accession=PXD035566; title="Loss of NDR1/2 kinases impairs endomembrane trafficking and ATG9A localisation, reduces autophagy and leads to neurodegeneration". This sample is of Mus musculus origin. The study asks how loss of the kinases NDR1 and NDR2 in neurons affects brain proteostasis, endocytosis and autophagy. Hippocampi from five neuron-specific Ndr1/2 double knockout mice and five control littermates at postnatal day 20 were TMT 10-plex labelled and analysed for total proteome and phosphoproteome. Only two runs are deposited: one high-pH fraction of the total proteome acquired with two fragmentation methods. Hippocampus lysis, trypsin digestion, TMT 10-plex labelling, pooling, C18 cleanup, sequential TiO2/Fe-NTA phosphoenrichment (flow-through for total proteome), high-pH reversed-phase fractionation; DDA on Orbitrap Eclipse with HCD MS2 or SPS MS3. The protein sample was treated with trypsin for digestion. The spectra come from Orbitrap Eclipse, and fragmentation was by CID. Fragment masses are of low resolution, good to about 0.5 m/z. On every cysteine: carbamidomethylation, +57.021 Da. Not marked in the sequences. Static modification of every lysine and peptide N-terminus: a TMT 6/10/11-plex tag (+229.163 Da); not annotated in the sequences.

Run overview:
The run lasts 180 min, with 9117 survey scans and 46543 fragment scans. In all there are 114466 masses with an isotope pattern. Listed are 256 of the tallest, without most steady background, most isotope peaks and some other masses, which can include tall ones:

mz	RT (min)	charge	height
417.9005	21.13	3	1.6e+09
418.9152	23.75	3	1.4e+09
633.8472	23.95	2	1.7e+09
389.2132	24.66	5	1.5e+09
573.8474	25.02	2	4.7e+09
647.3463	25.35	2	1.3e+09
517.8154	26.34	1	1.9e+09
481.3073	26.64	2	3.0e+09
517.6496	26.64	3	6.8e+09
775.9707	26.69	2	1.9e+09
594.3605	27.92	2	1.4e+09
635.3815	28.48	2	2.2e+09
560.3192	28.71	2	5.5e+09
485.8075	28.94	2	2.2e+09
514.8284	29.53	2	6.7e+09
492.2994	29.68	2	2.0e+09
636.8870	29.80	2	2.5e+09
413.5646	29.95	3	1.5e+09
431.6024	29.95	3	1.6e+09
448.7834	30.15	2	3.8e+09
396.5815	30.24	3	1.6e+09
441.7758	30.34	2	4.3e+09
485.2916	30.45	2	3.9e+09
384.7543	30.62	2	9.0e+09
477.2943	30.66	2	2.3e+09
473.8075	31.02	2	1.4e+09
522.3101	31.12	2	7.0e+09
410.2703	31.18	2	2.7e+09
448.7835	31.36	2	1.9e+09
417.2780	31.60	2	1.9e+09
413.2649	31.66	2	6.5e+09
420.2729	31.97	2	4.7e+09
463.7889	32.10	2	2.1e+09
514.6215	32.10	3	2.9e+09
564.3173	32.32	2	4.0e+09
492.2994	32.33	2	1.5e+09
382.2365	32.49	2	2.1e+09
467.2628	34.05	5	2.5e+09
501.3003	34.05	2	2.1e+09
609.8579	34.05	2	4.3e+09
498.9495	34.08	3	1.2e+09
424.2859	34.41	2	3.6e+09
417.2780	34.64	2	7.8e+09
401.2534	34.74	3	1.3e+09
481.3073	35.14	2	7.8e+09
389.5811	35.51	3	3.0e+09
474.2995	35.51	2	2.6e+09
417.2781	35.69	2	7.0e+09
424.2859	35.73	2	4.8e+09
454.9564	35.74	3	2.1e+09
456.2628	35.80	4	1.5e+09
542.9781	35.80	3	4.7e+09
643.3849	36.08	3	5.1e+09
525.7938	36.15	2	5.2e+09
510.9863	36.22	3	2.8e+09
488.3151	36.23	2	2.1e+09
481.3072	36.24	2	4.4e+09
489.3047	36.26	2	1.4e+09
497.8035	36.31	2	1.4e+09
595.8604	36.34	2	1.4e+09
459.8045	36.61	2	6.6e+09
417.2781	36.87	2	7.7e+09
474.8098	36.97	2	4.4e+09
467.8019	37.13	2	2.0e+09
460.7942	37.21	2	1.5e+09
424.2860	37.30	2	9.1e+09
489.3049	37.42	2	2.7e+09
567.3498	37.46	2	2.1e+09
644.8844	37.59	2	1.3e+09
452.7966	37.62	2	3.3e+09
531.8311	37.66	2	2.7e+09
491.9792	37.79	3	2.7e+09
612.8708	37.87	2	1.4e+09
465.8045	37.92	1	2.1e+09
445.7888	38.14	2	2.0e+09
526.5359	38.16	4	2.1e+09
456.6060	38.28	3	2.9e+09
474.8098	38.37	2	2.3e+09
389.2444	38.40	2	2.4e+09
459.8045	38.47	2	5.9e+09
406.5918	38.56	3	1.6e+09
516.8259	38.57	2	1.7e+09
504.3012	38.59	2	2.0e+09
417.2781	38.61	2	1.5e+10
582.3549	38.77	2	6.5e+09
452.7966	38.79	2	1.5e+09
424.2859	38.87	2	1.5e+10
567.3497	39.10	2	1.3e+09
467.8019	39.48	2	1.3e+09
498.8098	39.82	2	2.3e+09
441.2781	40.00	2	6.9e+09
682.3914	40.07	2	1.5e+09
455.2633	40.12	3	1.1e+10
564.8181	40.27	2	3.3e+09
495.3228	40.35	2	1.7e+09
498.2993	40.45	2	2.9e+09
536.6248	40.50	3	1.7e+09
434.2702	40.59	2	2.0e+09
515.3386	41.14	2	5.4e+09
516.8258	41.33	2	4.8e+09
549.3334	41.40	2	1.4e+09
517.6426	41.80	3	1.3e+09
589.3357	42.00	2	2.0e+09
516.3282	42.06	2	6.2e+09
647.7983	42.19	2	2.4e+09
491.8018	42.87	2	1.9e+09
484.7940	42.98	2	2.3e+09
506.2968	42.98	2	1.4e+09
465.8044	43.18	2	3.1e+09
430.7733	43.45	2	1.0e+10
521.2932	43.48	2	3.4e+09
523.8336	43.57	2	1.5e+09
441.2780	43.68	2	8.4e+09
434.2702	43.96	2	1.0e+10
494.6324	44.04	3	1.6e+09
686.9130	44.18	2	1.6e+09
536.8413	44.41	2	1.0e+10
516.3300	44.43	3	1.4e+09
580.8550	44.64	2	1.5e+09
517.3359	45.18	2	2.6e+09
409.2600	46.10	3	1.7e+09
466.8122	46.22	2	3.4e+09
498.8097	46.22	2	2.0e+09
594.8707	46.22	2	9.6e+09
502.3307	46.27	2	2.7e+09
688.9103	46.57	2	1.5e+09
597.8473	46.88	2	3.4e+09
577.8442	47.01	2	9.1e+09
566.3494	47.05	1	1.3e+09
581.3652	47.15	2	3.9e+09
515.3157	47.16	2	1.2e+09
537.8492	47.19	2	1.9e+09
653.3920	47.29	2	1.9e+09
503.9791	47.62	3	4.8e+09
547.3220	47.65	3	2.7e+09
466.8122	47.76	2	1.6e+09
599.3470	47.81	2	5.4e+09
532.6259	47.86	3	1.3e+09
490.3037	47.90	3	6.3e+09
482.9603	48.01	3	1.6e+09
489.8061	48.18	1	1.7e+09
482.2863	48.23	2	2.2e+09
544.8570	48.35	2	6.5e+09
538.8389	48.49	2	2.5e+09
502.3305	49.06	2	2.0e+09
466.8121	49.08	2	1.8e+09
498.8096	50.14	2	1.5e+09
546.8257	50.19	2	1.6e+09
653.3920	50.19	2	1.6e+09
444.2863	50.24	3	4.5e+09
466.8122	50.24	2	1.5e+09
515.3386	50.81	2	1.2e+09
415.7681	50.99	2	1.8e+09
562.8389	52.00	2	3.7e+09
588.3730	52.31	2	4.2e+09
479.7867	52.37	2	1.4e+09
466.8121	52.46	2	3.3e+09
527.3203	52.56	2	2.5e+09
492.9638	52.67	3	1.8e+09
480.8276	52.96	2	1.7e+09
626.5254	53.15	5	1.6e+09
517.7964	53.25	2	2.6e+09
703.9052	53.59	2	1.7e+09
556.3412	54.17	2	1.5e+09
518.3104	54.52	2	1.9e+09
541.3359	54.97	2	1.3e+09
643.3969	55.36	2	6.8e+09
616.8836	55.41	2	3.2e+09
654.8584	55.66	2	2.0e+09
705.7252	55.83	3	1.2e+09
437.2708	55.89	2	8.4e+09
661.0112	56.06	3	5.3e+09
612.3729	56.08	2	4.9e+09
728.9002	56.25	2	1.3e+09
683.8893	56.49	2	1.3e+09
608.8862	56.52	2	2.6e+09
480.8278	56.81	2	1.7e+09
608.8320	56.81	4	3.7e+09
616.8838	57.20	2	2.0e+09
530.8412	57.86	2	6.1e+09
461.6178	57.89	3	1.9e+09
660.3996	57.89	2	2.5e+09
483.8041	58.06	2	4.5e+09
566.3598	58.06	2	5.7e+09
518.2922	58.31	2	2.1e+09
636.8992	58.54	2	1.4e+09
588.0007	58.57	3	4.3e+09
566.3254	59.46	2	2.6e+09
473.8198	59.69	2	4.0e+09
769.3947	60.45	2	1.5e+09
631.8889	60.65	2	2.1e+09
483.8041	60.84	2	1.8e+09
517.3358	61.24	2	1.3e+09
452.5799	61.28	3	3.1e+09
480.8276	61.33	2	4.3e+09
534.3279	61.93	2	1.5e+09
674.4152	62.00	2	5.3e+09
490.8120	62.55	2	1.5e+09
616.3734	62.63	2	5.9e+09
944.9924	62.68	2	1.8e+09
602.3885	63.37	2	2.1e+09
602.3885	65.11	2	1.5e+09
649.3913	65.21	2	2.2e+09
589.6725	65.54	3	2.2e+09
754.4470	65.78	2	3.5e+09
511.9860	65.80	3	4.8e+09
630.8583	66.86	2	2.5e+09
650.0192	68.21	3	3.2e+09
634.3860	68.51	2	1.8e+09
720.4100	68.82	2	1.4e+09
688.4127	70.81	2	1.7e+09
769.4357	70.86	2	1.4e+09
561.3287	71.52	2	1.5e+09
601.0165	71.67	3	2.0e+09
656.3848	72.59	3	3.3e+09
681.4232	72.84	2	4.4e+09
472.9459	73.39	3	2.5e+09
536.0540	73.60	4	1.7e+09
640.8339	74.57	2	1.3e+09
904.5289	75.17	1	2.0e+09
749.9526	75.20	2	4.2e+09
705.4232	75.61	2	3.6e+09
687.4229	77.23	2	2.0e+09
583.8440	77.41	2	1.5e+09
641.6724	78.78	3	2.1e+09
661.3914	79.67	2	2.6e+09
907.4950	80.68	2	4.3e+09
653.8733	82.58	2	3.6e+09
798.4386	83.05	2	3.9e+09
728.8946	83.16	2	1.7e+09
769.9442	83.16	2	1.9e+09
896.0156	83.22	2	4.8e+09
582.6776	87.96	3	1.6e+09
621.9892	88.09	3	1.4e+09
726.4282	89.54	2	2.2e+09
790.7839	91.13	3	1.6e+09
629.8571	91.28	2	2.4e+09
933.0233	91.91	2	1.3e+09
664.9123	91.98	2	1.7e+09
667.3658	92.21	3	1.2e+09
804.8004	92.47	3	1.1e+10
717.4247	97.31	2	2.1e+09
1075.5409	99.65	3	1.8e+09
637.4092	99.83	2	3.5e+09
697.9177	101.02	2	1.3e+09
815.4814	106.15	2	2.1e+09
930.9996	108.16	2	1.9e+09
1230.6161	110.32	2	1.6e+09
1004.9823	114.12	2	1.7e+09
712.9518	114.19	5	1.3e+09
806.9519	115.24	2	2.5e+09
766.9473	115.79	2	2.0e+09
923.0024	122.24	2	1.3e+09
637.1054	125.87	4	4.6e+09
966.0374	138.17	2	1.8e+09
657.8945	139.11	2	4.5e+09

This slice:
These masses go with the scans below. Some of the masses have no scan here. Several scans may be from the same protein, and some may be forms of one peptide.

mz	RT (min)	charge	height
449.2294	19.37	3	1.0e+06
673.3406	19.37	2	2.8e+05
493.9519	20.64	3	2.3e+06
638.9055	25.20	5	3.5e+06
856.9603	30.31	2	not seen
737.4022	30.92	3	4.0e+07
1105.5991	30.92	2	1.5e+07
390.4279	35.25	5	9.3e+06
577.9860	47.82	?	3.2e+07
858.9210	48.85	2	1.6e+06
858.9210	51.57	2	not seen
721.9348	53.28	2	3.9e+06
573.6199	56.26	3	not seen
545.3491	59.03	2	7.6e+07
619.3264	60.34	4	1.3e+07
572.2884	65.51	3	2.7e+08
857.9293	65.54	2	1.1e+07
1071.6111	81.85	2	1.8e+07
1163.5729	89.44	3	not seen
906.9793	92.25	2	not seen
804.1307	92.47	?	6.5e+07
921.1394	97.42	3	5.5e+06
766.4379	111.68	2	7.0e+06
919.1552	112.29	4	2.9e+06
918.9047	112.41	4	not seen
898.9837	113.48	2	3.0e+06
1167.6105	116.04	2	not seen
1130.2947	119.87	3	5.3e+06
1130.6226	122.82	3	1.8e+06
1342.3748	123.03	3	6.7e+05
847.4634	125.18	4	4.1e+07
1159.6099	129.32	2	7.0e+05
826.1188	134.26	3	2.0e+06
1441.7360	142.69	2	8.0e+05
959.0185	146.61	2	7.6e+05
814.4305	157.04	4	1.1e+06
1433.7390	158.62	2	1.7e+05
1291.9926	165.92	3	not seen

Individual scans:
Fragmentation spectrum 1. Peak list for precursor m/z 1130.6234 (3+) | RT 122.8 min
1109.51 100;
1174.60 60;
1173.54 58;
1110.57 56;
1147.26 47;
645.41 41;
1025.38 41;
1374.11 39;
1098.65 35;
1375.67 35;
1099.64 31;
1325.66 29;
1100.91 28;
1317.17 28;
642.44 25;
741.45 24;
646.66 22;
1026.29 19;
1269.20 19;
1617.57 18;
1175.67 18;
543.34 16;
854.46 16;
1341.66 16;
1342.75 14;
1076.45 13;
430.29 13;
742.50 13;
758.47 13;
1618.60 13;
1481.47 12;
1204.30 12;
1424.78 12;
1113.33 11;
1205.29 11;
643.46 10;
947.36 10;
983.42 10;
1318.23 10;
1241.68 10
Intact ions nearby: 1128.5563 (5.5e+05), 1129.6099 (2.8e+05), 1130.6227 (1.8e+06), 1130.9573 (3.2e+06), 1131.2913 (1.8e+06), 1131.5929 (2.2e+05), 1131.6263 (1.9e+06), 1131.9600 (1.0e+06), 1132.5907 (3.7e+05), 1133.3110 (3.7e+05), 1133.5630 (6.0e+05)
Ion assignments:
- y_4, 645.41
- y_5, 758.47
- y_10, 1173.54
- y_18++, 1025.38
- y_22++, 1204.30
- y_24++, 1325.66
- b_2, 430.29
- b_3, 543.34
- b_4, 642.44
- b_5, 741.45
- b_6, 854.46
- b_8, 1098.65
- b_11, 1341.66
- b_19++, 1109.51
- b_24++, 1317.17
- b_4 iso1, 643.46
- b_5 iso1, 742.50
- b_11 iso1, 1342.75
Proposed peptide: AELVVIEDAATPREPAPLN[+0.9840]GSAAELPATK
Probability: 50%
Other candidates: something unlisted (prob. 50%)

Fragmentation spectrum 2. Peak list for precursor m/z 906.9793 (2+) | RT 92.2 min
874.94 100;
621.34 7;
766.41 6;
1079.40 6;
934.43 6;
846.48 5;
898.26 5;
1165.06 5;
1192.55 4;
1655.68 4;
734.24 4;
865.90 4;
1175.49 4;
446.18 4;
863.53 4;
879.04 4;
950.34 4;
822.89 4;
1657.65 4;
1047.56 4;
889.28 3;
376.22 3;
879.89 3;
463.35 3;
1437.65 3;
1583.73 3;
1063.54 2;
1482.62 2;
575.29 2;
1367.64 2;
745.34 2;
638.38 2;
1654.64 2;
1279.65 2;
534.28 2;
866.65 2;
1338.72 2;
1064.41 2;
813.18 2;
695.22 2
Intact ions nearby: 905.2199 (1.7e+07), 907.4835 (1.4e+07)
Ion assignments:
- y_1, 376.22
- y_11, 1367.64
- y_12, 1482.62
- b_2, 446.18
- b_3, 575.29
- b_5, 745.34
- b_8, 1063.54
- b_12, 1437.65
- y_6-H2O, 846.48
- b_8 iso1, 1064.41
Proposed peptide: TDEGLGFNIM[+15.9949]GGK
Probability: 90%

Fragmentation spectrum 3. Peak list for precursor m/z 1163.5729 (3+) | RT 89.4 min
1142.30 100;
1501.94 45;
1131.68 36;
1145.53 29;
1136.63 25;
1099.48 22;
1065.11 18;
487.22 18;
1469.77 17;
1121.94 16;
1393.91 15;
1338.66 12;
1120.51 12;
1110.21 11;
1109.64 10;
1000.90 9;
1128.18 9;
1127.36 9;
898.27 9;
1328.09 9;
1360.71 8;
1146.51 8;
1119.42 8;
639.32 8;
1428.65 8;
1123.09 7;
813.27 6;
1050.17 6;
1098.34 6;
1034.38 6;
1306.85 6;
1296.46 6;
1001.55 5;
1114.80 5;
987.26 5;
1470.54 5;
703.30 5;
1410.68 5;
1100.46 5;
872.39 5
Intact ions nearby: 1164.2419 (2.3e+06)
Ion assignments:
- y_6, 703.30
- y_9, 1034.38
- y_12, 1360.71
- y_24++, 1338.66
- y_28++, 1501.94
- b_3, 487.22
- b_7, 813.27
- b_15++, 872.39
- b_18++, 1000.90
- b_24++, 1328.09
- b_25++, 1393.91
- y_10-NH3, 1145.53
- b_9-NH3, 1099.48
- b_19++ or y_20-H2O++, 1065.11
- y_21-H2O++ or y_21-NH3++, 1121.94
- b_9-NH3 iso1, 1100.46
- y_10-NH3 iso1, 1146.51
Proposed peptide: AADGPGDRFIIGESQAGEQPTQTVMPGQVM[+15.9949]R
Probability: 80%
Other candidates: AADGPGDRFIIGESQAGEQPTQTVM[+15.9949]PGQVMR (prob. 5%)
Positional isomers that this scan does not fully resolve.

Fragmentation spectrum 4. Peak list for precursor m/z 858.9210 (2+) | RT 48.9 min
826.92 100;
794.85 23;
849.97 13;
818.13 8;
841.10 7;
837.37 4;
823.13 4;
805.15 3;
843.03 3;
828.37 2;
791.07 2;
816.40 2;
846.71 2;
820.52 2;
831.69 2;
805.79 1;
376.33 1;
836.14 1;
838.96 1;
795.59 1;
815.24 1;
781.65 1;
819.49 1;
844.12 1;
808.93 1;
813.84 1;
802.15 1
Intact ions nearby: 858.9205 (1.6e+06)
Ion assignments:
- precursor-H2O++, 849.97
Proposed peptide: SM[+15.9949]ENIM[+15.9949]EMNK
Probability: 30%
Other candidates: SM[+15.9949]ENIMEM[+15.9949]NK (prob. 20%); SMENIM[+15.9949]EM[+15.9949]NK (prob. 5%); something unlisted (prob. 45%)
Positional isomers that this scan does not fully resolve.

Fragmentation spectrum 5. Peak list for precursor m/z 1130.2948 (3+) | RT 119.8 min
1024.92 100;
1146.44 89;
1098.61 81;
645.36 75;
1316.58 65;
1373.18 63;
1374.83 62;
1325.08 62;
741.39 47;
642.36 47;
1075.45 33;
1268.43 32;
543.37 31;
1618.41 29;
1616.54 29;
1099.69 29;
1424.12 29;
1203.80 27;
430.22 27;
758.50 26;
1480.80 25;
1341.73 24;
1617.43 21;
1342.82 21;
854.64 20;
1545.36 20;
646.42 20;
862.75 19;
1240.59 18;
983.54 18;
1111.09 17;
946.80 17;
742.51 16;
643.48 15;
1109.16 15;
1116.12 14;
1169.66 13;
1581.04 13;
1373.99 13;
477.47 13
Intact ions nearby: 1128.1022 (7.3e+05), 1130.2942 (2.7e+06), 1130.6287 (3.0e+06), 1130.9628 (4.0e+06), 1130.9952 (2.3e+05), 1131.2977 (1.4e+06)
Ion assignments:
- y_2, 477.47
- y_4, 645.36
- y_5, 758.50
- y_18++, 1024.92
- y_19++, 1075.45
- y_20++, 1111.09
- y_21++, 1146.44
- y_22++, 1203.80
- y_23++, 1268.43
- y_24++, 1325.08
- y_26++, 1424.12
- b_2, 430.22
- b_3, 543.37
- b_4, 642.36
- b_5, 741.39
- b_6, 854.64
- b_7, 983.54
- b_8, 1098.61
- b_9, 1169.66
- b_10, 1240.59
- b_11, 1341.73
- b_14++, 862.75
- b_16++, 946.80
- b_24++, 1316.58
- b_25++, 1373.18
- y_13-NH3 or y_27++, 1480.80
- b_4 iso1, 643.48
- y_4 iso1, 646.42
- b_5 iso1, 742.51
- b_8 iso1, 1099.69
- b_11 iso1, 1342.82
Proposed peptide: AELVVIEDAATPREPAPLNGSAAELPATK
Probability: 99%

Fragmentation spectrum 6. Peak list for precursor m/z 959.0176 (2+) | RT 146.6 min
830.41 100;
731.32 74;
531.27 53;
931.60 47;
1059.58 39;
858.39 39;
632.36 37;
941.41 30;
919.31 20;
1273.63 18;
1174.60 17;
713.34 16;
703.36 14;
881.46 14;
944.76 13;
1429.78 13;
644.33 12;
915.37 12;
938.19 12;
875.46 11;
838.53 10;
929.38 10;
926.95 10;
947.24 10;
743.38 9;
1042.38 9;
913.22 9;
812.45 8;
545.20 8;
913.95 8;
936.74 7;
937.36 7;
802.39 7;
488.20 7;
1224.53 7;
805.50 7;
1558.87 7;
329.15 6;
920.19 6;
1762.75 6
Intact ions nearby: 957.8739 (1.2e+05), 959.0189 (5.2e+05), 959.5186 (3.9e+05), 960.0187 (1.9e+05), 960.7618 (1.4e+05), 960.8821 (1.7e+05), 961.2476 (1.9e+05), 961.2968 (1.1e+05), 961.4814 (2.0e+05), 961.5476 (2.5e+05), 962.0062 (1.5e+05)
Ion assignments:
- y_7, 875.46
- y_9, 1059.58
- y_10, 1174.60
- y_11, 1273.63
- y_13, 1429.78
- y_14, 1558.87
- b_2, 488.20
- b_3, 545.20
- b_4, 644.33
- b_5, 743.38
- b_6, 858.39
- b_7, 929.38
- b_10-H2O, 1224.53
- a_6, 830.41
Proposed peptide: EEGVVDALSIVCQLR
Probability: 99%

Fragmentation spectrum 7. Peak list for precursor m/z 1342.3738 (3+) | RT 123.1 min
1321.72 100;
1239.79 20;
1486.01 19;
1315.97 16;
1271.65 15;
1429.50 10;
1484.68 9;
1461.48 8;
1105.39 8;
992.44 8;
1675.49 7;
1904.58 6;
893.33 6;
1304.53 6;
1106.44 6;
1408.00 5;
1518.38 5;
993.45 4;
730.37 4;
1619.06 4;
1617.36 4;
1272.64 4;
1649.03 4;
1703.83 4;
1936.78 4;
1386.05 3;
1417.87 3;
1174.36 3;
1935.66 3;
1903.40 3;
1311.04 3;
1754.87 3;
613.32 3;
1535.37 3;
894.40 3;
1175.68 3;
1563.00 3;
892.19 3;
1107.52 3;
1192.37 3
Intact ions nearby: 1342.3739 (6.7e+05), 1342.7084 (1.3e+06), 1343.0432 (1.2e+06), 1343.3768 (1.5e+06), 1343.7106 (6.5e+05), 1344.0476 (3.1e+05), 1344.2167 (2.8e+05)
Ion assignments:
- y_20++, 1271.65
- b_5, 730.37
- b_6, 893.33
- b_7, 992.44
- b_8, 1105.39
- b_11, 1484.68
- b_6 iso1, 894.40
- b_7 iso1, 993.45
- b_8 iso1, 1106.44
Proposed peptide: GGQEEYVLSYEPVNQQEVNYTRPVIILGPM[+15.9949]K
Probability: 60%
Other candidates: something unlisted (prob. 40%)

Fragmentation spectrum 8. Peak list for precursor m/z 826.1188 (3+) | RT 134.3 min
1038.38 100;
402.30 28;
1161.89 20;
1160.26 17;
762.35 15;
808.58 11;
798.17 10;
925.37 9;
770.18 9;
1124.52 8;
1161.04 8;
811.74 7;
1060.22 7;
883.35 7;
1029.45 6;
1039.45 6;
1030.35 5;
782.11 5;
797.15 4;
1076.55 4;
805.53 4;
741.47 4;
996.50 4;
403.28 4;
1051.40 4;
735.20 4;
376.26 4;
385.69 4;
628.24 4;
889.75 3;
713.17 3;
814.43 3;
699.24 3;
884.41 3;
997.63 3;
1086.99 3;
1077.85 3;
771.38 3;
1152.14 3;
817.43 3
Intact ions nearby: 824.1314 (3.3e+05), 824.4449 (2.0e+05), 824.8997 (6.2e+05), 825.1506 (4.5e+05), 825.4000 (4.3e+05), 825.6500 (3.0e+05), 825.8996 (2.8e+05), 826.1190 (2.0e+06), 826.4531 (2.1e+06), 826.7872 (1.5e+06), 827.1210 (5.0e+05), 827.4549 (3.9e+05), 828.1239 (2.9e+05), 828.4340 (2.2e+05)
Ion assignments:
- y_1, 376.26
- y_7, 1076.55
- y_14++, 925.37
- y_16++, 1038.38
- b_2, 402.30
- b_4, 628.24
- b_5, 699.24
- b_6, 770.18
- b_7, 883.35
- b_8, 996.50
- b_9, 1124.52
- b_13++, 808.58
- b_2 iso1, 403.28
- b_6 iso1, 771.38
- b_7 iso1, 884.41
- b_8 iso1, 997.63
Proposed peptide: GDPEAALIQYLTNEEARK
Probability: 99%

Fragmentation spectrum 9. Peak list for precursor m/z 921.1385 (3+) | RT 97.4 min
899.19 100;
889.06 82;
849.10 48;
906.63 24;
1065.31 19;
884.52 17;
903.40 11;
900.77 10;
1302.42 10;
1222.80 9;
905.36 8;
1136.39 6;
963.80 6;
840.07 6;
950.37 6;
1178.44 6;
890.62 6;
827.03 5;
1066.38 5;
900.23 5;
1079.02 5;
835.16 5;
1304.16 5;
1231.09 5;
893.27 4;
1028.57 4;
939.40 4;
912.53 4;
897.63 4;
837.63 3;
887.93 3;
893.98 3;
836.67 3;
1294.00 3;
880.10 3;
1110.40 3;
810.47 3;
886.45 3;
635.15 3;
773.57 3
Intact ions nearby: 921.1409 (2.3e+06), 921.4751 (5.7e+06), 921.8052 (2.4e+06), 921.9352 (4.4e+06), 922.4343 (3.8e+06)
Ion assignments:
- y_9, 884.52
- y_16++, 849.10
- y_17++, 906.63
- y_19++, 1028.57
- y_20++, 1079.02
- y_22++, 1231.09
- b_6, 950.37
- b_7, 1065.31
- b_8, 1178.44
- b_14++, 939.40
- b_7 iso1, 1066.38
Proposed peptide: AW[+3.9949]NTEDDLPVYLARPGSAAQTPR
Probability: 40%
Other candidates: something unlisted (prob. 60%)

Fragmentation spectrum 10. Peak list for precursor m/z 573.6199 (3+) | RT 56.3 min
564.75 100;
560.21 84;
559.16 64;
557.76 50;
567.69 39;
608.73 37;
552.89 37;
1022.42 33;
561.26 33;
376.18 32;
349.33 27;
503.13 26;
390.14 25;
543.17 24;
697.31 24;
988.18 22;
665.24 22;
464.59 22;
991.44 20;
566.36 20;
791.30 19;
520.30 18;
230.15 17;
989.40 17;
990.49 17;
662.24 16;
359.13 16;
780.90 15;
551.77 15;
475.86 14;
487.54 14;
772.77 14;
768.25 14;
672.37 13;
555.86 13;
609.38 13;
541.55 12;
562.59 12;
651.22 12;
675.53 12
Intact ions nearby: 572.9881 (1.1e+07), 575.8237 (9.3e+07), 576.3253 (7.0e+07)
Ion assignments:
- y_4, 390.14
- y_5, 503.13
- y_6, 560.21
- y_7, 697.31
- y_7++, 349.33
- y_8, 768.25
- y_9++, 464.59
- b_1, 359.13
- b_3, 662.24
- b_4, 791.30
- b_6, 1022.42
- b_8++, 608.73
- b_9++, 665.24
- b_12++, 772.77
- y_6-NH3, 543.17
- y_10-H2O++, 520.30
- precursor-H2O+++, 567.69
- y_6 iso1, 561.26
Proposed peptide: EW[+3.9949]IECAHGIGGTR
Probability: 85%
Other candidates: something unlisted (prob. 15%)

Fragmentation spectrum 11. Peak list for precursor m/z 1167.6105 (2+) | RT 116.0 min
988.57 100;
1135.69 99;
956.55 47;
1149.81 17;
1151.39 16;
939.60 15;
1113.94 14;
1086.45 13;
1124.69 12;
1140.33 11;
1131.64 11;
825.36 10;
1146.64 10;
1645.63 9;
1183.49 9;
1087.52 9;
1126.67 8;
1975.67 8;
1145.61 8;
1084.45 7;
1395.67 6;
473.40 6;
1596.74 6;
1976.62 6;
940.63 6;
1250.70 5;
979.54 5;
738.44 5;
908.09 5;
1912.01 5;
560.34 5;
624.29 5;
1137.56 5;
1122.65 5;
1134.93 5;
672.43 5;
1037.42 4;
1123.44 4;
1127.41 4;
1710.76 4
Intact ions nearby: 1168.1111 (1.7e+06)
Ion assignments:
- y_3, 624.29
- y_6, 939.60
- y_8, 1151.39
- y_9, 1250.70
- y_16, 1975.67
- y_16++, 988.57
- b_8, 1084.45
- b_9, 1183.49
- b_11, 1395.67
- b_14, 1710.76
- y_7-NH3, 1037.42
- y_16-H2O++, 979.54
- y_6 iso1, 940.63
- y_16 iso1, 1976.62
Proposed peptide: EPPPGMFVVPDTVDM[+15.9949]TK
Probability: 90%

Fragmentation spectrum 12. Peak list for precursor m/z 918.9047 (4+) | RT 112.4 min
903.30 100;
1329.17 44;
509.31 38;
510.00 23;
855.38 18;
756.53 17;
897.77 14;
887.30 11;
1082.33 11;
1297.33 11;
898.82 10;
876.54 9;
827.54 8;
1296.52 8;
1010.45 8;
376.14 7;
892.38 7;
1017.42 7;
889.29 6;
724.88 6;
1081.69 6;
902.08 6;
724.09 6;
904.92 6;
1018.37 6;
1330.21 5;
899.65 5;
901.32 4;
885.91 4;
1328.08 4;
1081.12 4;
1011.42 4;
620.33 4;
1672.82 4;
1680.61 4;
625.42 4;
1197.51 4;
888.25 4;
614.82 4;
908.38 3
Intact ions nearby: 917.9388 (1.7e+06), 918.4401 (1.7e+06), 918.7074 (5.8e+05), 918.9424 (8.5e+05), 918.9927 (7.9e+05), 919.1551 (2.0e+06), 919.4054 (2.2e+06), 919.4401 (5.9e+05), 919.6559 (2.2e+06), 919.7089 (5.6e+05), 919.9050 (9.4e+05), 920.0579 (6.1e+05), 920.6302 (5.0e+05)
Ion assignments:
- y_6, 855.38
- y_12++, 756.53
- y_16++, 1010.45
- b_7, 1017.42
- b_7++, 509.31
- b_9++, 614.82
- b_12++, 827.54
- b_16++, 1081.69
- y_14-NH3++, 887.30
- b_7 iso1, 1018.37
Proposed peptide: GRAQPYDPNFYDETYDYGGFTMM[+15.9949]FDDRR
Probability: 65%
Other candidates: GRAQPYDPNFYDETYDYGGFTM[+15.9949]MFDDRR (prob. 25%)
Positional isomers that this scan does not fully resolve.

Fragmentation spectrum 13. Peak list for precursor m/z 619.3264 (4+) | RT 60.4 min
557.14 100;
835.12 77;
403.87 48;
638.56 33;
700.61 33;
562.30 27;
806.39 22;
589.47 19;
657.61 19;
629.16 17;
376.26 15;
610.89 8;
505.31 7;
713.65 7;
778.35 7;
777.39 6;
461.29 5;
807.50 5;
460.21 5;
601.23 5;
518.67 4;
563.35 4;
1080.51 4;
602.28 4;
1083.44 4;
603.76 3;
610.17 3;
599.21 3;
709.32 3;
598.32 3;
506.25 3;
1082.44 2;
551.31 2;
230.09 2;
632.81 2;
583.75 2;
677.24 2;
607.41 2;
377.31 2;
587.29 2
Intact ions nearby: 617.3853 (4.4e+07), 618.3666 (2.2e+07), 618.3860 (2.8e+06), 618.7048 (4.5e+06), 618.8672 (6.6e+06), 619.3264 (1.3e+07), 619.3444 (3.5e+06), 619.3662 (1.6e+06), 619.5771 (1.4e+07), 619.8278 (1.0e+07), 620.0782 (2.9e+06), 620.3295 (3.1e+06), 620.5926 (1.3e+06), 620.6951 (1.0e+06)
Ion assignments:
- y_1, 376.26
- y_2, 505.31
- y_3, 562.30
- y_4, 709.32
- y_5, 806.39
- y_5++, 403.87
- y_6++, 461.29
- b_11++, 777.39
- b_12++, 835.12
- b_12+++, 557.14
- b_14+++, 638.56
- b_15+++, 657.61
- b_16+++, 700.61
- b_8++ or b_13+++, 589.47
- y_1 iso1, 377.31
- y_2 iso1, 506.25
- y_3 iso1, 563.35
- y_5 iso1, 807.50
Proposed peptide: DRLHLQGQTM[+15.9949]QDPFGEK
Probability: 99%

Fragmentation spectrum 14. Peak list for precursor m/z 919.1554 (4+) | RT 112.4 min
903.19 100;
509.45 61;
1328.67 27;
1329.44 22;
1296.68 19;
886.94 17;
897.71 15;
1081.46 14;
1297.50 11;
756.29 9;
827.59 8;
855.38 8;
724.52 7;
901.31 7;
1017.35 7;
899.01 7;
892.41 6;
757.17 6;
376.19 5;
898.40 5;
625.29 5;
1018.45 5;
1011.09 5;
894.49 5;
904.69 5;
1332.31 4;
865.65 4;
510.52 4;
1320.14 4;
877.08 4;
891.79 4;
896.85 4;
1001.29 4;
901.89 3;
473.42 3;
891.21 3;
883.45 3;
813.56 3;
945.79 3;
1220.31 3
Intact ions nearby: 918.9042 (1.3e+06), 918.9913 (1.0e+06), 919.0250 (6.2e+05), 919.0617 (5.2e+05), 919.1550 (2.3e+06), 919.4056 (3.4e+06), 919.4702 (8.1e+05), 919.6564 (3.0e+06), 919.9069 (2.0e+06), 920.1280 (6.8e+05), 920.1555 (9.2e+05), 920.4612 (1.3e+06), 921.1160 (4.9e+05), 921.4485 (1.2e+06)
Ion assignments:
- y_6, 855.38
- y_12++, 756.29
- y_15++, 945.79
- y_21++, 1328.67
- b_7, 1017.35
- b_7++, 509.45
- b_12++, 827.59
- b_16++, 1081.46
- b_19++, 1220.31
- b_7 iso1, 1018.45
Proposed peptide: GRAQPYDPNFYDETYDYGGFTMM[+15.9949]FDDRR selected as M+1
Probability: 65%
Other candidates: GRAQPYDPNFYDETYDYGGFTM[+15.9949]MFDDRR selected as M+1 (prob. 25%)
Positional isomers that this scan does not fully resolve.

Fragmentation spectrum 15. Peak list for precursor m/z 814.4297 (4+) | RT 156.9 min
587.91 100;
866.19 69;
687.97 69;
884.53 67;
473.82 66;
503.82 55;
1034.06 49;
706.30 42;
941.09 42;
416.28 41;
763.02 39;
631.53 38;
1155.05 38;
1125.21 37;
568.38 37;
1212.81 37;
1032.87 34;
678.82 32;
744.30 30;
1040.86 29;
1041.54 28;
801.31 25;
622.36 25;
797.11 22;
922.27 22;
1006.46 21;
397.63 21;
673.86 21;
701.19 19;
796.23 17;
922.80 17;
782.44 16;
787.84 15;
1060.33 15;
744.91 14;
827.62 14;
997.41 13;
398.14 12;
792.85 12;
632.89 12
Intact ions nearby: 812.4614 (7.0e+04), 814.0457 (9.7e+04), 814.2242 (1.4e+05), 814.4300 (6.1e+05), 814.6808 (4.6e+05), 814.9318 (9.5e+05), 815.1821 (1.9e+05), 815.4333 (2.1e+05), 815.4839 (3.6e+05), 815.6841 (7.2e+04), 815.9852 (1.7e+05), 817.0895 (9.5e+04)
Ion assignments:
- y_4++, 398.14
- y_6, 1006.46
- y_6++, 503.82
- y_7++, 568.38
- y_8++, 632.89
- y_10++, 763.02
- y_11++, 827.62
- y_12++, 884.53
- y_13++, 941.09
- y_14++, 997.41
- y_15++, 1040.86
- y_17++, 1155.05
- y_18++, 1212.81
- b_3++, 416.28
- b_4++, 473.82
- b_6++, 587.91
- b_7++, 631.53
- b_8++, 687.97
- b_9++, 744.30
- b_10++, 801.31
- b_11++, 866.19
- b_12++, 922.80
- b_15++, 1125.21
Proposed peptide: KEDDLDSLINEIFEEPDFDRK
Probability: 99%

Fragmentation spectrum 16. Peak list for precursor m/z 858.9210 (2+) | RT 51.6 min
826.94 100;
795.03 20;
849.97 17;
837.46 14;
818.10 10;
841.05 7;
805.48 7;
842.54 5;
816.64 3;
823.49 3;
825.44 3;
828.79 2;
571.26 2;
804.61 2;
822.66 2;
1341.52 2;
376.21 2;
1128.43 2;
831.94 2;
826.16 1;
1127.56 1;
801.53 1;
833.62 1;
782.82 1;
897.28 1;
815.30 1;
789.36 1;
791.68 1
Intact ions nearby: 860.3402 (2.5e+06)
Ion assignments:
- y_1, 376.21
- b_9, 1341.52
- precursor-H2O++, 849.97
Proposed peptide: SMENIM[+15.9949]EM[+15.9949]NK
Probability: 35%
Other candidates: SM[+15.9949]ENIM[+15.9949]EMNK (prob. 35%); SM[+15.9949]ENIMEM[+15.9949]NK (prob. 20%)
Positional isomers that this scan does not fully resolve.

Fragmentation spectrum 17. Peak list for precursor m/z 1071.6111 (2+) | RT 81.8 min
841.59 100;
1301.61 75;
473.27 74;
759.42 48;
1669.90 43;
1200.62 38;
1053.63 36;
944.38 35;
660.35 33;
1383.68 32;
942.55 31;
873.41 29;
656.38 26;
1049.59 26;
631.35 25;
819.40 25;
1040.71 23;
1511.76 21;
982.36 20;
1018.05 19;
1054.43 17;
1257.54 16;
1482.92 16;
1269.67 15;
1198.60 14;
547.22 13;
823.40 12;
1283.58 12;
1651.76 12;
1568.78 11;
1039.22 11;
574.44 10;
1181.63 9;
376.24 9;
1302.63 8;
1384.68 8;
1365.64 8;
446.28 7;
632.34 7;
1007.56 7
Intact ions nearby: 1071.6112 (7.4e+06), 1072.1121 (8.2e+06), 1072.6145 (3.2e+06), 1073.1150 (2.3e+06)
Ion assignments:
- y_1, 376.24
- y_2, 473.27
- y_3, 574.44
- y_4, 631.35
- y_6, 841.59
- y_7, 942.55
- y_9, 1198.60
- y_10, 1269.67
- y_11, 1383.68
- y_12, 1482.92
- b_2, 446.28
- b_3, 547.22
- b_4, 660.35
- b_5, 759.42
- b_6, 873.41
- b_7, 944.38
- b_9, 1200.62
- b_10, 1301.61
- b_12, 1511.76
- b_13, 1568.78
- b_14, 1669.90
- y_6-H2O, 823.40
- y_9-NH3, 1181.63
- y_11-H2O, 1365.64
- b_10-H2O, 1283.58
- b_14-H2O, 1651.76
- b_10 iso1, 1302.63
- y_11 iso1, 1384.68
Proposed peptide: SETLVNAQQTPLGTPK
Probability: 99%

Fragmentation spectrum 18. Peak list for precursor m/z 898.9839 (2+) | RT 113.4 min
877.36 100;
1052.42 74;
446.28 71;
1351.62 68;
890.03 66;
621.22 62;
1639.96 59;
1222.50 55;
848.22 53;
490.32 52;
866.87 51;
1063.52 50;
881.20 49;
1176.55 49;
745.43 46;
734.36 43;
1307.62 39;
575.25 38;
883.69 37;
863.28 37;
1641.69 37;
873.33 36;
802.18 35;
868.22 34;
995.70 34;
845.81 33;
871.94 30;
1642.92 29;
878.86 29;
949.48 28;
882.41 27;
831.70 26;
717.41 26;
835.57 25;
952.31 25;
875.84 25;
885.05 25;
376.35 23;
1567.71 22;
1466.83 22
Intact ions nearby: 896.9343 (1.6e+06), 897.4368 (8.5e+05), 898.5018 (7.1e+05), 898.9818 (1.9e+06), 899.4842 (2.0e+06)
Compared with scan 2, this peptide measures about 15.99 Da lighter. Recurring here: scan 2's b_2, b_3, b_5, b_8 and y_1. Shifted by that mass: that scan's y_11 to 1351.62, y_12 to 1466.83.
Ion assignments:
- y_1, 376.35
- y_3, 490.32
- y_4, 621.22
- y_5, 734.36
- y_6, 848.22
- y_7, 995.70
- y_8, 1052.42
- y_10, 1222.50
- y_11, 1351.62
- y_12, 1466.83
- b_2, 446.28
- b_3, 575.25
- b_5, 745.43
- b_6, 802.18
- b_7, 949.48
- b_8, 1063.52
- b_9, 1176.55
- b_10, 1307.62
- a_5 or y_5-NH3, 717.41
- precursor-H2O++, 890.03
Proposed peptide: TDEGLGFNIMGGK
Probability: 99%

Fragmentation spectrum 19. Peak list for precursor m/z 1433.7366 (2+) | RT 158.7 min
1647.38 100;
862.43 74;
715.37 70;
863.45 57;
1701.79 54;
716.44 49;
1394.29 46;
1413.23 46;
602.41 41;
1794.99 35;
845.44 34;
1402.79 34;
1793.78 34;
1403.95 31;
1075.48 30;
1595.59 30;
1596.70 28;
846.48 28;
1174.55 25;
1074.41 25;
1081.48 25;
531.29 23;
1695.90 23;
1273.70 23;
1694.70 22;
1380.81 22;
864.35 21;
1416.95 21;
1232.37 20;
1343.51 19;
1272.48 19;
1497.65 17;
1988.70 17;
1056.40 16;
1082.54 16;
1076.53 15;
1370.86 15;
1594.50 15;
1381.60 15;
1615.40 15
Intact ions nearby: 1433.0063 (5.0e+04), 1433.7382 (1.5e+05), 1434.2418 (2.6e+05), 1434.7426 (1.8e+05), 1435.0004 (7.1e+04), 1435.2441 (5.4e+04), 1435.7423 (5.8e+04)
Ion assignments:
- y_5, 845.44
- b_3, 531.29
- b_4, 602.41
- b_5, 715.37
- b_6, 862.43
- b_8, 1074.41
- b_8-H2O, 1056.40
Proposed peptide: DVSALFPDVVNCMQTDNLELK
Probability: 90%

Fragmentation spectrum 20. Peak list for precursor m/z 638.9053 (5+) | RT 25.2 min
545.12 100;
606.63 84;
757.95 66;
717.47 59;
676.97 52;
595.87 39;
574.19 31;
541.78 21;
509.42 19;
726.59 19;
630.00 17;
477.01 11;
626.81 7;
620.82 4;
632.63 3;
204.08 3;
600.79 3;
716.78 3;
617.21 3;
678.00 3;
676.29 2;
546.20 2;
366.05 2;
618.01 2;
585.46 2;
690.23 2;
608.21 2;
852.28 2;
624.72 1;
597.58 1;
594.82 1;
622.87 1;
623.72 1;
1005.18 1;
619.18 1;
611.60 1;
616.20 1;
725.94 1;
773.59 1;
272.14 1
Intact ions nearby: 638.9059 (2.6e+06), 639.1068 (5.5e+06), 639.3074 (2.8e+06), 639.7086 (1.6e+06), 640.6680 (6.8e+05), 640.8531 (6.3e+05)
Ion assignments: -
Proposed peptide: none found

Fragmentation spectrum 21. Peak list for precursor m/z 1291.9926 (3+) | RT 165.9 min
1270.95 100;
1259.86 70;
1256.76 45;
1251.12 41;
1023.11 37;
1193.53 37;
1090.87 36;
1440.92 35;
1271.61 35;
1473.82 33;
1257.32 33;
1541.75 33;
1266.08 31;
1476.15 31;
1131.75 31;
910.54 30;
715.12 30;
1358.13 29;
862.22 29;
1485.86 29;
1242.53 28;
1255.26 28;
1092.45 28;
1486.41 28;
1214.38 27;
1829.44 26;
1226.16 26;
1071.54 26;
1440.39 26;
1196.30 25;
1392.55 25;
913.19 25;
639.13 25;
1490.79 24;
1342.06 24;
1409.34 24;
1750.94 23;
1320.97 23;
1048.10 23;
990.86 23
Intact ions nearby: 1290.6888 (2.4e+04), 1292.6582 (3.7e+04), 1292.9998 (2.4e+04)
Ion assignments:
- y_7, 715.12
- y_8, 862.22
- y_14, 1490.79
- y_19++, 1023.11
- b_3, 639.13
- b_10, 1256.76
- b_19++, 1092.45
- b_22++, 1257.32
- b_24++, 1342.06
- b_25++, 1392.55
- b_31++, 1750.94
- b_26-H2O++, 1440.39
Proposed peptide: YFVSSGSVTVNADSSVQLLAEEAVTLDM[+15.9949]LDLGAAR
Probability: 60%
Other candidates: something unlisted (prob. 40%)

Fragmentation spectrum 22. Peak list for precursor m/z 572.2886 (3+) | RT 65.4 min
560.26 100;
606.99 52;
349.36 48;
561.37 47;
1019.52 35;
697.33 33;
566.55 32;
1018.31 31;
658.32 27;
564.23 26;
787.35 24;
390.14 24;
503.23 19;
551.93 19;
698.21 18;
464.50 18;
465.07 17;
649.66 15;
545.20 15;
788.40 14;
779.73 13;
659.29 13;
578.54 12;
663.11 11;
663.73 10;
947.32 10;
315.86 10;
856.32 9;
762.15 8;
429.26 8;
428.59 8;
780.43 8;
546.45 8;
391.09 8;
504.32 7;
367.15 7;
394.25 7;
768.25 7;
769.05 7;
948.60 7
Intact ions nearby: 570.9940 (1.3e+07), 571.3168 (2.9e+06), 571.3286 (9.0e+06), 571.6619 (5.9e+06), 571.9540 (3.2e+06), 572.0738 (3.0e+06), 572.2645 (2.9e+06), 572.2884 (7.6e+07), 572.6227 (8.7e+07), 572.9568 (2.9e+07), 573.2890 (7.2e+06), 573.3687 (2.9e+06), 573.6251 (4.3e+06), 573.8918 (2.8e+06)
Compared with scan 10, this peptide measures about 3.99 Da lighter. Recurring here: that scan's y_4, y_5, y_6, y_7, y_7++, y_8 and y_9++. Shifted by that mass, divided by the ion's charge: that scan's b_3 to 658.32, b_4 to 787.35, b_6 to 1018.31, b_8++ to 606.99, b_9++ to 663.11.
Ion assignments:
- y_4, 390.14
- y_5, 503.23
- y_6, 560.26
- y_7, 697.33
- y_7++, 349.36
- y_8, 768.25
- y_9++, 464.50
- b_2, 545.20
- b_3, 658.32
- b_4, 787.35
- b_4++, 394.25
- b_5, 947.32
- b_6, 1018.31
- b_7++, 578.54
- b_8++, 606.99
- b_9++, 663.11
- precursor-H2O+++, 566.55
- y_4 iso1, 391.09
- y_5 iso1, 504.32
- y_6 iso1, 561.37
- b_3 iso1, 659.29
- y_7 iso1, 698.21
- b_4 iso1, 788.40
Proposed peptide: EWIECAHGIGGTR
Probability: 99%

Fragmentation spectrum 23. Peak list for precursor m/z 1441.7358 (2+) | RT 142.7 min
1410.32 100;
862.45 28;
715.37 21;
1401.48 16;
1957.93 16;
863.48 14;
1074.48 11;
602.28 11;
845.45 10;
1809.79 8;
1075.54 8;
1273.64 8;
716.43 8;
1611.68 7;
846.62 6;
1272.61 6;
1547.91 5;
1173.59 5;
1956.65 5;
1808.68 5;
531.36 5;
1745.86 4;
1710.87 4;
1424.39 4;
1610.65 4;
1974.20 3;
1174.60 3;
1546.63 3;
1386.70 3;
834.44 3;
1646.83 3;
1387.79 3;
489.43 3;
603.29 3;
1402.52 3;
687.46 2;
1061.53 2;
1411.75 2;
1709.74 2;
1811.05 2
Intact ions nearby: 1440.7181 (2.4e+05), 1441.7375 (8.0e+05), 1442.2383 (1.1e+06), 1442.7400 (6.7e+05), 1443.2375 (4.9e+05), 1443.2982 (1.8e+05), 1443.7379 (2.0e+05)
Compared with scan 19, this peptide measures about 16.00 Da heavier. The peaks in common include that scan's b_3, b_4, b_5, b_6, b_8 and y_5.
Ion assignments:
- y_2, 489.43
- y_5, 845.45
- y_7, 1061.53
- y_11, 1610.65
- y_12, 1709.74
- b_3, 531.36
- b_4, 602.28
- b_5, 715.37
- b_6, 862.45
- b_8, 1074.48
- b_9, 1173.59
- b_10, 1272.61
- b_11, 1386.70
- b_12, 1546.63
- a_5, 687.46
- a_6, 834.44
- b_4 iso1, 603.29
- b_5 iso1, 716.43
- y_5 iso1, 846.62
- b_6 iso1, 863.48
- b_8 iso1, 1075.54
- b_9 iso1, 1174.60
- b_11 iso1, 1387.79
Proposed peptide: DVSALFPDVVNCM[+15.9949]QTDNLELK
Probability: 99%

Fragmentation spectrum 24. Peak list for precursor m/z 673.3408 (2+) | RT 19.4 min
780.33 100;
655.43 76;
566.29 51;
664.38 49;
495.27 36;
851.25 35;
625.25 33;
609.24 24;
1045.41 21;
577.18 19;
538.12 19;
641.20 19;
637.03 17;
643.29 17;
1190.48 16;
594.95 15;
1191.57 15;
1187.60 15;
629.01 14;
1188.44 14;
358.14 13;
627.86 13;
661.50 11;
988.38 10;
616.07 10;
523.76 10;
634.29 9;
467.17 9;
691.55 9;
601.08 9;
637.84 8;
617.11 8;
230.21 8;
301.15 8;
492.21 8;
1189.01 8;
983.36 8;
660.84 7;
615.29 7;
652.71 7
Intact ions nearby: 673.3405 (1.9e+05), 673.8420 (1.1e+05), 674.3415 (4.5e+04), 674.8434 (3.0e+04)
Ion assignments:
- y_7, 780.33
- y_8, 851.25
- y_9, 988.38
- y_10, 1045.41
- b_1, 301.15
- b_2, 358.14
- b_3, 495.27
- b_4, 566.29
- y_5-NH3, 609.24
- a_3, 467.17
- precursor-H2O++, 664.38
Proposed peptide: AGHAPGGHCPR
Probability: 99%

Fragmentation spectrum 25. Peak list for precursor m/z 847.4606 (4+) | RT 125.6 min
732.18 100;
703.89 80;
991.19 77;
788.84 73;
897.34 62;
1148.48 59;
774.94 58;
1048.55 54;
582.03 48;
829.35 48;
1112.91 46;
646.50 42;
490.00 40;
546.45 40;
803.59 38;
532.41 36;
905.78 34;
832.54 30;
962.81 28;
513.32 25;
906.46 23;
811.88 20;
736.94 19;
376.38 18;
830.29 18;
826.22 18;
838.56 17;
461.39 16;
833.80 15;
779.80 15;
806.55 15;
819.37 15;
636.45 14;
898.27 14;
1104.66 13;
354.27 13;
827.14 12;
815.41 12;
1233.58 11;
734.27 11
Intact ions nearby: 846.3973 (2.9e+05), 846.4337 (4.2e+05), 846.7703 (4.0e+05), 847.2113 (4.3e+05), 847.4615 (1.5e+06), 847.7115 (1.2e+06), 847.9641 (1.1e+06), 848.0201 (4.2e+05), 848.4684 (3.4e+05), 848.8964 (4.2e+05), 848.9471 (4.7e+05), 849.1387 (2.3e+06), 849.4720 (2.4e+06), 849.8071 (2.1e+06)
Ion assignments:
- y_1, 376.38
- y_2, 513.32
- y_14++, 905.78
- y_15++, 962.81
- y_16++, 991.19
- y_17++, 1048.55
- y_18++, 1112.91
- y_19++, 1148.48
- y_21++, 1233.58
- b_4, 636.45
- b_5++, 354.27
- b_6, 806.55
- b_7++, 461.39
- b_8++, 490.00
- b_9++, 546.45
- b_10++, 582.03
- b_11++, 646.50
- b_12++, 703.89
- b_14++, 788.84
Proposed peptide: AVVHAVDGIAEN[+0.9840]GIQPLSSSEVDELIHK
Probability: 98%

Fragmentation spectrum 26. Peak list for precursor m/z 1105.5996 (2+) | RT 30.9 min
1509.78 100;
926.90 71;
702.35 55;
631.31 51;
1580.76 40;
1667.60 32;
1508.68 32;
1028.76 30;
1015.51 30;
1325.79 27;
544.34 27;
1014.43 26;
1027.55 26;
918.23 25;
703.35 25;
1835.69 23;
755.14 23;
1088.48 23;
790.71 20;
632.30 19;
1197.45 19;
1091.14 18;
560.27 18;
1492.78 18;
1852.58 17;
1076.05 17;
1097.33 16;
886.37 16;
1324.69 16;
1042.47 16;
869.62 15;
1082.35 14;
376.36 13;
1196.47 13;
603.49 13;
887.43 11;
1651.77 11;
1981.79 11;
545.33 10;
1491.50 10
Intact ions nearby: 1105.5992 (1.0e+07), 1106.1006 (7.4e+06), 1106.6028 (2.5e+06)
Ion assignments:
- y_1, 376.36
- y_3, 544.34
- y_8, 1014.43
- y_11, 1324.69
- y_16++, 869.62
- y_17++, 926.90
- b_3, 560.27
- b_7, 886.37
- b_10, 1196.47
- y_4 or b_4, 631.31
- y_5 or b_5, 702.35
- y_13++ or b_13++, 755.14
- y_14++ or b_14++, 790.71
- y_13 or b_13, 1508.68
- precursor-NH3++, 1097.33
- y_3 iso1, 545.33
- b_7 iso1, 887.43
Proposed peptide: ENSAAPSPGRPQSASPAK
Probability: 99%

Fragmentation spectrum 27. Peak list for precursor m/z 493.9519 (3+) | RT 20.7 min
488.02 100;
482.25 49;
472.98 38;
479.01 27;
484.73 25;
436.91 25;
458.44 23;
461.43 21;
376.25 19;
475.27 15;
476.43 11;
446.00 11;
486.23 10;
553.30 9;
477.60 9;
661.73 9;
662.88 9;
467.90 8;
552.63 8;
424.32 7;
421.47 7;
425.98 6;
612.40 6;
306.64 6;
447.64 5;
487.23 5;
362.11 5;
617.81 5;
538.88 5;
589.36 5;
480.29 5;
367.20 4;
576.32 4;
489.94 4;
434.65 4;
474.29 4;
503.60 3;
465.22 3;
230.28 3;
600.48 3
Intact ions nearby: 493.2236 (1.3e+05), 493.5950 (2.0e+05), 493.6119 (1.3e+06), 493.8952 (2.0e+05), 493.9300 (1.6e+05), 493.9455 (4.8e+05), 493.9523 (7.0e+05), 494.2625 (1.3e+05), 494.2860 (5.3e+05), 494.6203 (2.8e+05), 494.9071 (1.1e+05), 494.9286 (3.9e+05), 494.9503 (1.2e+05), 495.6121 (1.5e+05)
Ion assignments:
- y_1, 376.25
- y_2, 475.27
- y_3, 612.40
- y_5++, 421.47
- y_6++, 489.94
- a_3, 474.29
- precursor-H2O+++, 488.02
Proposed peptide: QGSHTQHVK
Probability: 95%

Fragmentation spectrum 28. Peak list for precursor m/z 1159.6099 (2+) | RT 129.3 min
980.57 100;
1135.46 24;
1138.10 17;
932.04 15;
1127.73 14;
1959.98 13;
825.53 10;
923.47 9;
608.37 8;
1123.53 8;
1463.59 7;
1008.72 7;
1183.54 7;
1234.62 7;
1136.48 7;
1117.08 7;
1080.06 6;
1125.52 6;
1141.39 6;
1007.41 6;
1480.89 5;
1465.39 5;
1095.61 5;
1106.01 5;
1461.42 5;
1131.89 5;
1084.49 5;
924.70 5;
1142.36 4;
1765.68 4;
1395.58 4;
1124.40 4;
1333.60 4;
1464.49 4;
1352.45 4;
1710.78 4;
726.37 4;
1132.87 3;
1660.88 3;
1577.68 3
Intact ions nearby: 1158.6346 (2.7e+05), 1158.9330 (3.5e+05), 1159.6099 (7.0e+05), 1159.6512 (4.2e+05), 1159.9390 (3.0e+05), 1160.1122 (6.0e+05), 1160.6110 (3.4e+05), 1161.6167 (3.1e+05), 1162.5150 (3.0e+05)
Compared with scan 11, the neutral mass is about 16.00 Da lighter. Recurring here: scan 11's b_8, b_9, b_11 and b_14. Moved by the same mass: scan 11's y_3 to 608.37, y_6 to 923.47, y_8 to 1135.46, y_9 to 1234.62, y_16 to 1959.98.
Ion assignments:
- y_3, 608.37
- y_6, 923.47
- y_8, 1135.46
- y_9, 1234.62
- y_10, 1333.60
- y_11, 1480.89
- y_15++, 932.04
- y_16, 1959.98
- y_16++, 980.57
- b_8, 1084.49
- b_9, 1183.54
- b_11, 1395.58
- b_14, 1710.78
- b_13-H2O, 1577.68
- y_8 iso1, 1136.48
Proposed peptide: EPPPGMFVVPDTVDMTK
Probability: 99%

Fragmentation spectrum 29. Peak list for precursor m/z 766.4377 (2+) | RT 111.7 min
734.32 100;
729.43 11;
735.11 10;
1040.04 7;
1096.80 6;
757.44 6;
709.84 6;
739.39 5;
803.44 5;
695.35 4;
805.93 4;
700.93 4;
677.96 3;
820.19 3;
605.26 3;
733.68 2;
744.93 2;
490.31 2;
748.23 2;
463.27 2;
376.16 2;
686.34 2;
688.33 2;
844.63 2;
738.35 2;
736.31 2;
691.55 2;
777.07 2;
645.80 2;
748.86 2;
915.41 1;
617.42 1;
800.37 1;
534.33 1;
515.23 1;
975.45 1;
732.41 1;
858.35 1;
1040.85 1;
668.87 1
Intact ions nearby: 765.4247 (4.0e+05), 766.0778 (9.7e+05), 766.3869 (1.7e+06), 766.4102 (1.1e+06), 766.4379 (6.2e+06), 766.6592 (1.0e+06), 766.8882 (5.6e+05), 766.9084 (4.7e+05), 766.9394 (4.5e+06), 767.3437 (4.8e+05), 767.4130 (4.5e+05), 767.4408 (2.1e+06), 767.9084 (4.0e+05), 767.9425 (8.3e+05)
Ion assignments:
- y_7, 803.44
- b_5, 729.43
- b_11++, 700.93
- precursor-H2O++, 757.44
Proposed peptide: GEVVDVM[+15.9949]VIGRL
Probability: 90%

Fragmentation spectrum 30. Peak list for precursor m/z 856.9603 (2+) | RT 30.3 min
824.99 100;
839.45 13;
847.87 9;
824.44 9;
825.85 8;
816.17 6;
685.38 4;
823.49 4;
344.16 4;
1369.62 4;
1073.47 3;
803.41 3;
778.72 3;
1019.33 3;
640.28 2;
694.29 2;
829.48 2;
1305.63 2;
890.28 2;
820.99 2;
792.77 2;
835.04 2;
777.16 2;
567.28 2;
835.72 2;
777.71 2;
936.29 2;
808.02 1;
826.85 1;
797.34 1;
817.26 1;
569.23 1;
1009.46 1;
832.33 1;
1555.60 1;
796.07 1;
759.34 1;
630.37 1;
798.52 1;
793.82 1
Ion assignments:
- y_4, 694.29
- y_5, 823.49
- y_7, 1073.47
- y_10, 1369.62
- y_10++, 685.38
- b_1, 344.16
- b_3, 569.23
- b_4, 640.28
- b_6, 890.28
- b_7, 1019.33
- b_5-H2O, 759.34
- precursor-H2O++, 847.87
Proposed peptide: NPQAHIEGNM[+15.9949]K
Probability: 99%

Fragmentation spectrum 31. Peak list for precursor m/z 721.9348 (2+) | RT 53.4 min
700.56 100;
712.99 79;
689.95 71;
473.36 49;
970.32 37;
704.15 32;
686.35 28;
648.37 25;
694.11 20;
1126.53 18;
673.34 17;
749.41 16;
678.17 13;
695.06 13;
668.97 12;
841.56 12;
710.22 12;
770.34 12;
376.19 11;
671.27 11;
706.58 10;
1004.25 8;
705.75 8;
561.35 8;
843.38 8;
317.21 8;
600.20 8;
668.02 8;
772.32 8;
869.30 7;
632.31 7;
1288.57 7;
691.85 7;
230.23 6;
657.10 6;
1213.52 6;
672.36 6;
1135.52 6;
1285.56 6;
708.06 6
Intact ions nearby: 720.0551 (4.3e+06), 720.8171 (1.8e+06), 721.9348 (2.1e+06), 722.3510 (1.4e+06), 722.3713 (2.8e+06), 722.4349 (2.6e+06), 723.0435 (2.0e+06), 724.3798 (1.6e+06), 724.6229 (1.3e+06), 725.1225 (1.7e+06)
Ion assignments:
- y_1, 376.19
- y_2, 473.36
- y_4, 673.34
- y_5, 772.32
- y_6, 843.38
- y_9, 1126.53
- b_1, 317.21
- b_4, 600.20
- b_5, 671.27
- b_6, 770.34
- b_7, 841.56
- b_8, 970.32
- precursor-H2O++, 712.99
- b_5 iso1, 672.36
Proposed peptide: SPSVAVAQ[+0.9840]PK
Probability: 99%

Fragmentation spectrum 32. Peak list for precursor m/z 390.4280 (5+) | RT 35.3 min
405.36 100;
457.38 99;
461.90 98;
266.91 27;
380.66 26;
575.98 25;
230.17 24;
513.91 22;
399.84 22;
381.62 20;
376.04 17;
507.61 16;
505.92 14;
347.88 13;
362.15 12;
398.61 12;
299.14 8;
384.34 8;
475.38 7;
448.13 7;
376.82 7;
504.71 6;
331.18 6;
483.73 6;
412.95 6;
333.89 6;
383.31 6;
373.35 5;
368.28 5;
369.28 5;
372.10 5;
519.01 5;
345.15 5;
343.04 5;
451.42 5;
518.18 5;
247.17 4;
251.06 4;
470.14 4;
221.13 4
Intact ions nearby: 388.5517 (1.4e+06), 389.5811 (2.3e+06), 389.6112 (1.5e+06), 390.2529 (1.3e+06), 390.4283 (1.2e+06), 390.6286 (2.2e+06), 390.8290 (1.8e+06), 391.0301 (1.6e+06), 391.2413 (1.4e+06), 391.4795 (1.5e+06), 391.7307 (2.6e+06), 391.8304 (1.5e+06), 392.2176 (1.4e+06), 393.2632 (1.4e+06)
Ion assignments:
- y_1, 376.04
- y_2++, 266.91
- y_4++, 399.84
- y_5++, 457.38
- y_6++, 513.91
- y_7+++, 380.66
- b_3++, 299.14
- b_4++, 347.88
- b_5++, 405.36
- b_6++, 461.90
- b_8++, 575.98
Proposed peptide: RPNPDILDHERK
Probability: 99%

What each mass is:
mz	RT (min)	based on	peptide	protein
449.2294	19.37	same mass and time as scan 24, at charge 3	AGHAPGGHCPR	Eefsec
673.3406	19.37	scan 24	AGHAPGGHCPR	Eefsec
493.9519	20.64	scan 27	QGSHTQHVK	Ptprr
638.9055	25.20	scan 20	unassigned	-
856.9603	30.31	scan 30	NPQAHIEGNM[+15.9949]K	Gmds
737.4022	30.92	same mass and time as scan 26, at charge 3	ENSAAPSPGRPQSASPAK	Palm
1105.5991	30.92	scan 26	ENSAAPSPGRPQSASPAK	Palm
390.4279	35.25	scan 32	RPNPDILDHERK	Srrm2
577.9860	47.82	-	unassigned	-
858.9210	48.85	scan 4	SM[+15.9949]ENIM[+15.9949]EMNK (only a guess)	Dlg1, if the peptide is right
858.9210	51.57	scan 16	SMENIM[+15.9949]EM[+15.9949]NK (site uncertain)	Dlg1
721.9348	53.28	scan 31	SPSVAVAQ[+0.9840]PK	Slc25a12
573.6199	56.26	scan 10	EW[+3.9949]IECAHGIGGTR	Ndufs5
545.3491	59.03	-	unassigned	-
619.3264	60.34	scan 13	DRLHLQGQTM[+15.9949]QDPFGEK	Ube2z
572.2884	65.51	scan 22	EWIECAHGIGGTR	Ndufs5
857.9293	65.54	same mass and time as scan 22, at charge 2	EWIECAHGIGGTR	Ndufs5
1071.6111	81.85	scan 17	SETLVNAQQTPLGTPK	Palm
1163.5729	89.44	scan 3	AADGPGDRFIIGESQAGEQPTQTVMPGQVM[+15.9949]R (site uncertain)	Gphn
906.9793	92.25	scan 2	TDEGLGFNIM[+15.9949]GGK	Lin7b
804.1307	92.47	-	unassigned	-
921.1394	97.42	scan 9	AW[+3.9949]NTEDDLPVYLARPGSAAQTPR (only a guess)	Crmp1, if the peptide is right
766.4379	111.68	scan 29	GEVVDVM[+15.9949]VIGRL	Gphn
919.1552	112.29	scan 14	GRAQPYDPNFYDETYDYGGFTMM[+15.9949]FDDRR selected as M+1 (site uncertain)	Hnrnpk
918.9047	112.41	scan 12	GRAQPYDPNFYDETYDYGGFTMM[+15.9949]FDDRR (site uncertain)	Hnrnpk
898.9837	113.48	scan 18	TDEGLGFNIMGGK	Lin7b
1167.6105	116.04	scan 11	EPPPGMFVVPDTVDM[+15.9949]TK	Ube2z
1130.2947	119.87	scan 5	AELVVIEDAATPREPAPLNGSAAELPATK	Palm
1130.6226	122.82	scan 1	AELVVIEDAATPREPAPLN[+0.9840]GSAAELPATK (uncertain)	Palm, if the peptide is right
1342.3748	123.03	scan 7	GGQEEYVLSYEPVNQQEVNYTRPVIILGPM[+15.9949]K (uncertain)	a variant or close relative of Dlg1, if the peptide is right
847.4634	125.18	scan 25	AVVHAVDGIAEN[+0.9840]GIQPLSSSEVDELIHK	a variant or close relative of Palm
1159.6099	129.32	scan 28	EPPPGMFVVPDTVDMTK	Ube2z
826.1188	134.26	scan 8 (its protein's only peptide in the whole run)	GDPEAALIQYLTNEEARK	Rbm27 (rests on one peptide)
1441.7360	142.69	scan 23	DVSALFPDVVNCM[+15.9949]QTDNLELK	Ap1b1
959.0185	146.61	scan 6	EEGVVDALSIVCQLR	Ptprr
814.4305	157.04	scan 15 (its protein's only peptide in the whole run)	KEDDLDSLINEIFEEPDFDRK	Cfap418 (rests on one peptide)
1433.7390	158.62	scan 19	DVSALFPDVVNCMQTDNLELK	Ap1b1
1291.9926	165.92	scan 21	YFVSSGSVTVNADSSVQLLAEEAVTLDM[+15.9949]LDLGAAR (uncertain)	Atp5f1d, if the peptide is right

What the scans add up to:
- Scans 3 and 29: 2 peptides of Gephyrin (Gphn, Q8BUV3). These scans cover residues 413-443 and 758-769 of its 769 residues.
- Scans 5, 17, 25 and 26: 4 peptides of Paralemmin-1 (Palm, Q9Z0P4) or of its close relatives. Scan 1 may belong here too.
- Scans 6 and 27: 2 peptides of Receptor-type tyrosine-protein phosphatase R (Ptprr, Q62132). These scans cover residues 536-544 and 609-623 of its 656 residues.
- Scans 11, 13 and 28: 2 peptides of Ubiquitin-conjugating enzyme E2 Z (Ube2z, Q3UE37). These scans cover residues 116-132 and 290-306 of its 356 residues.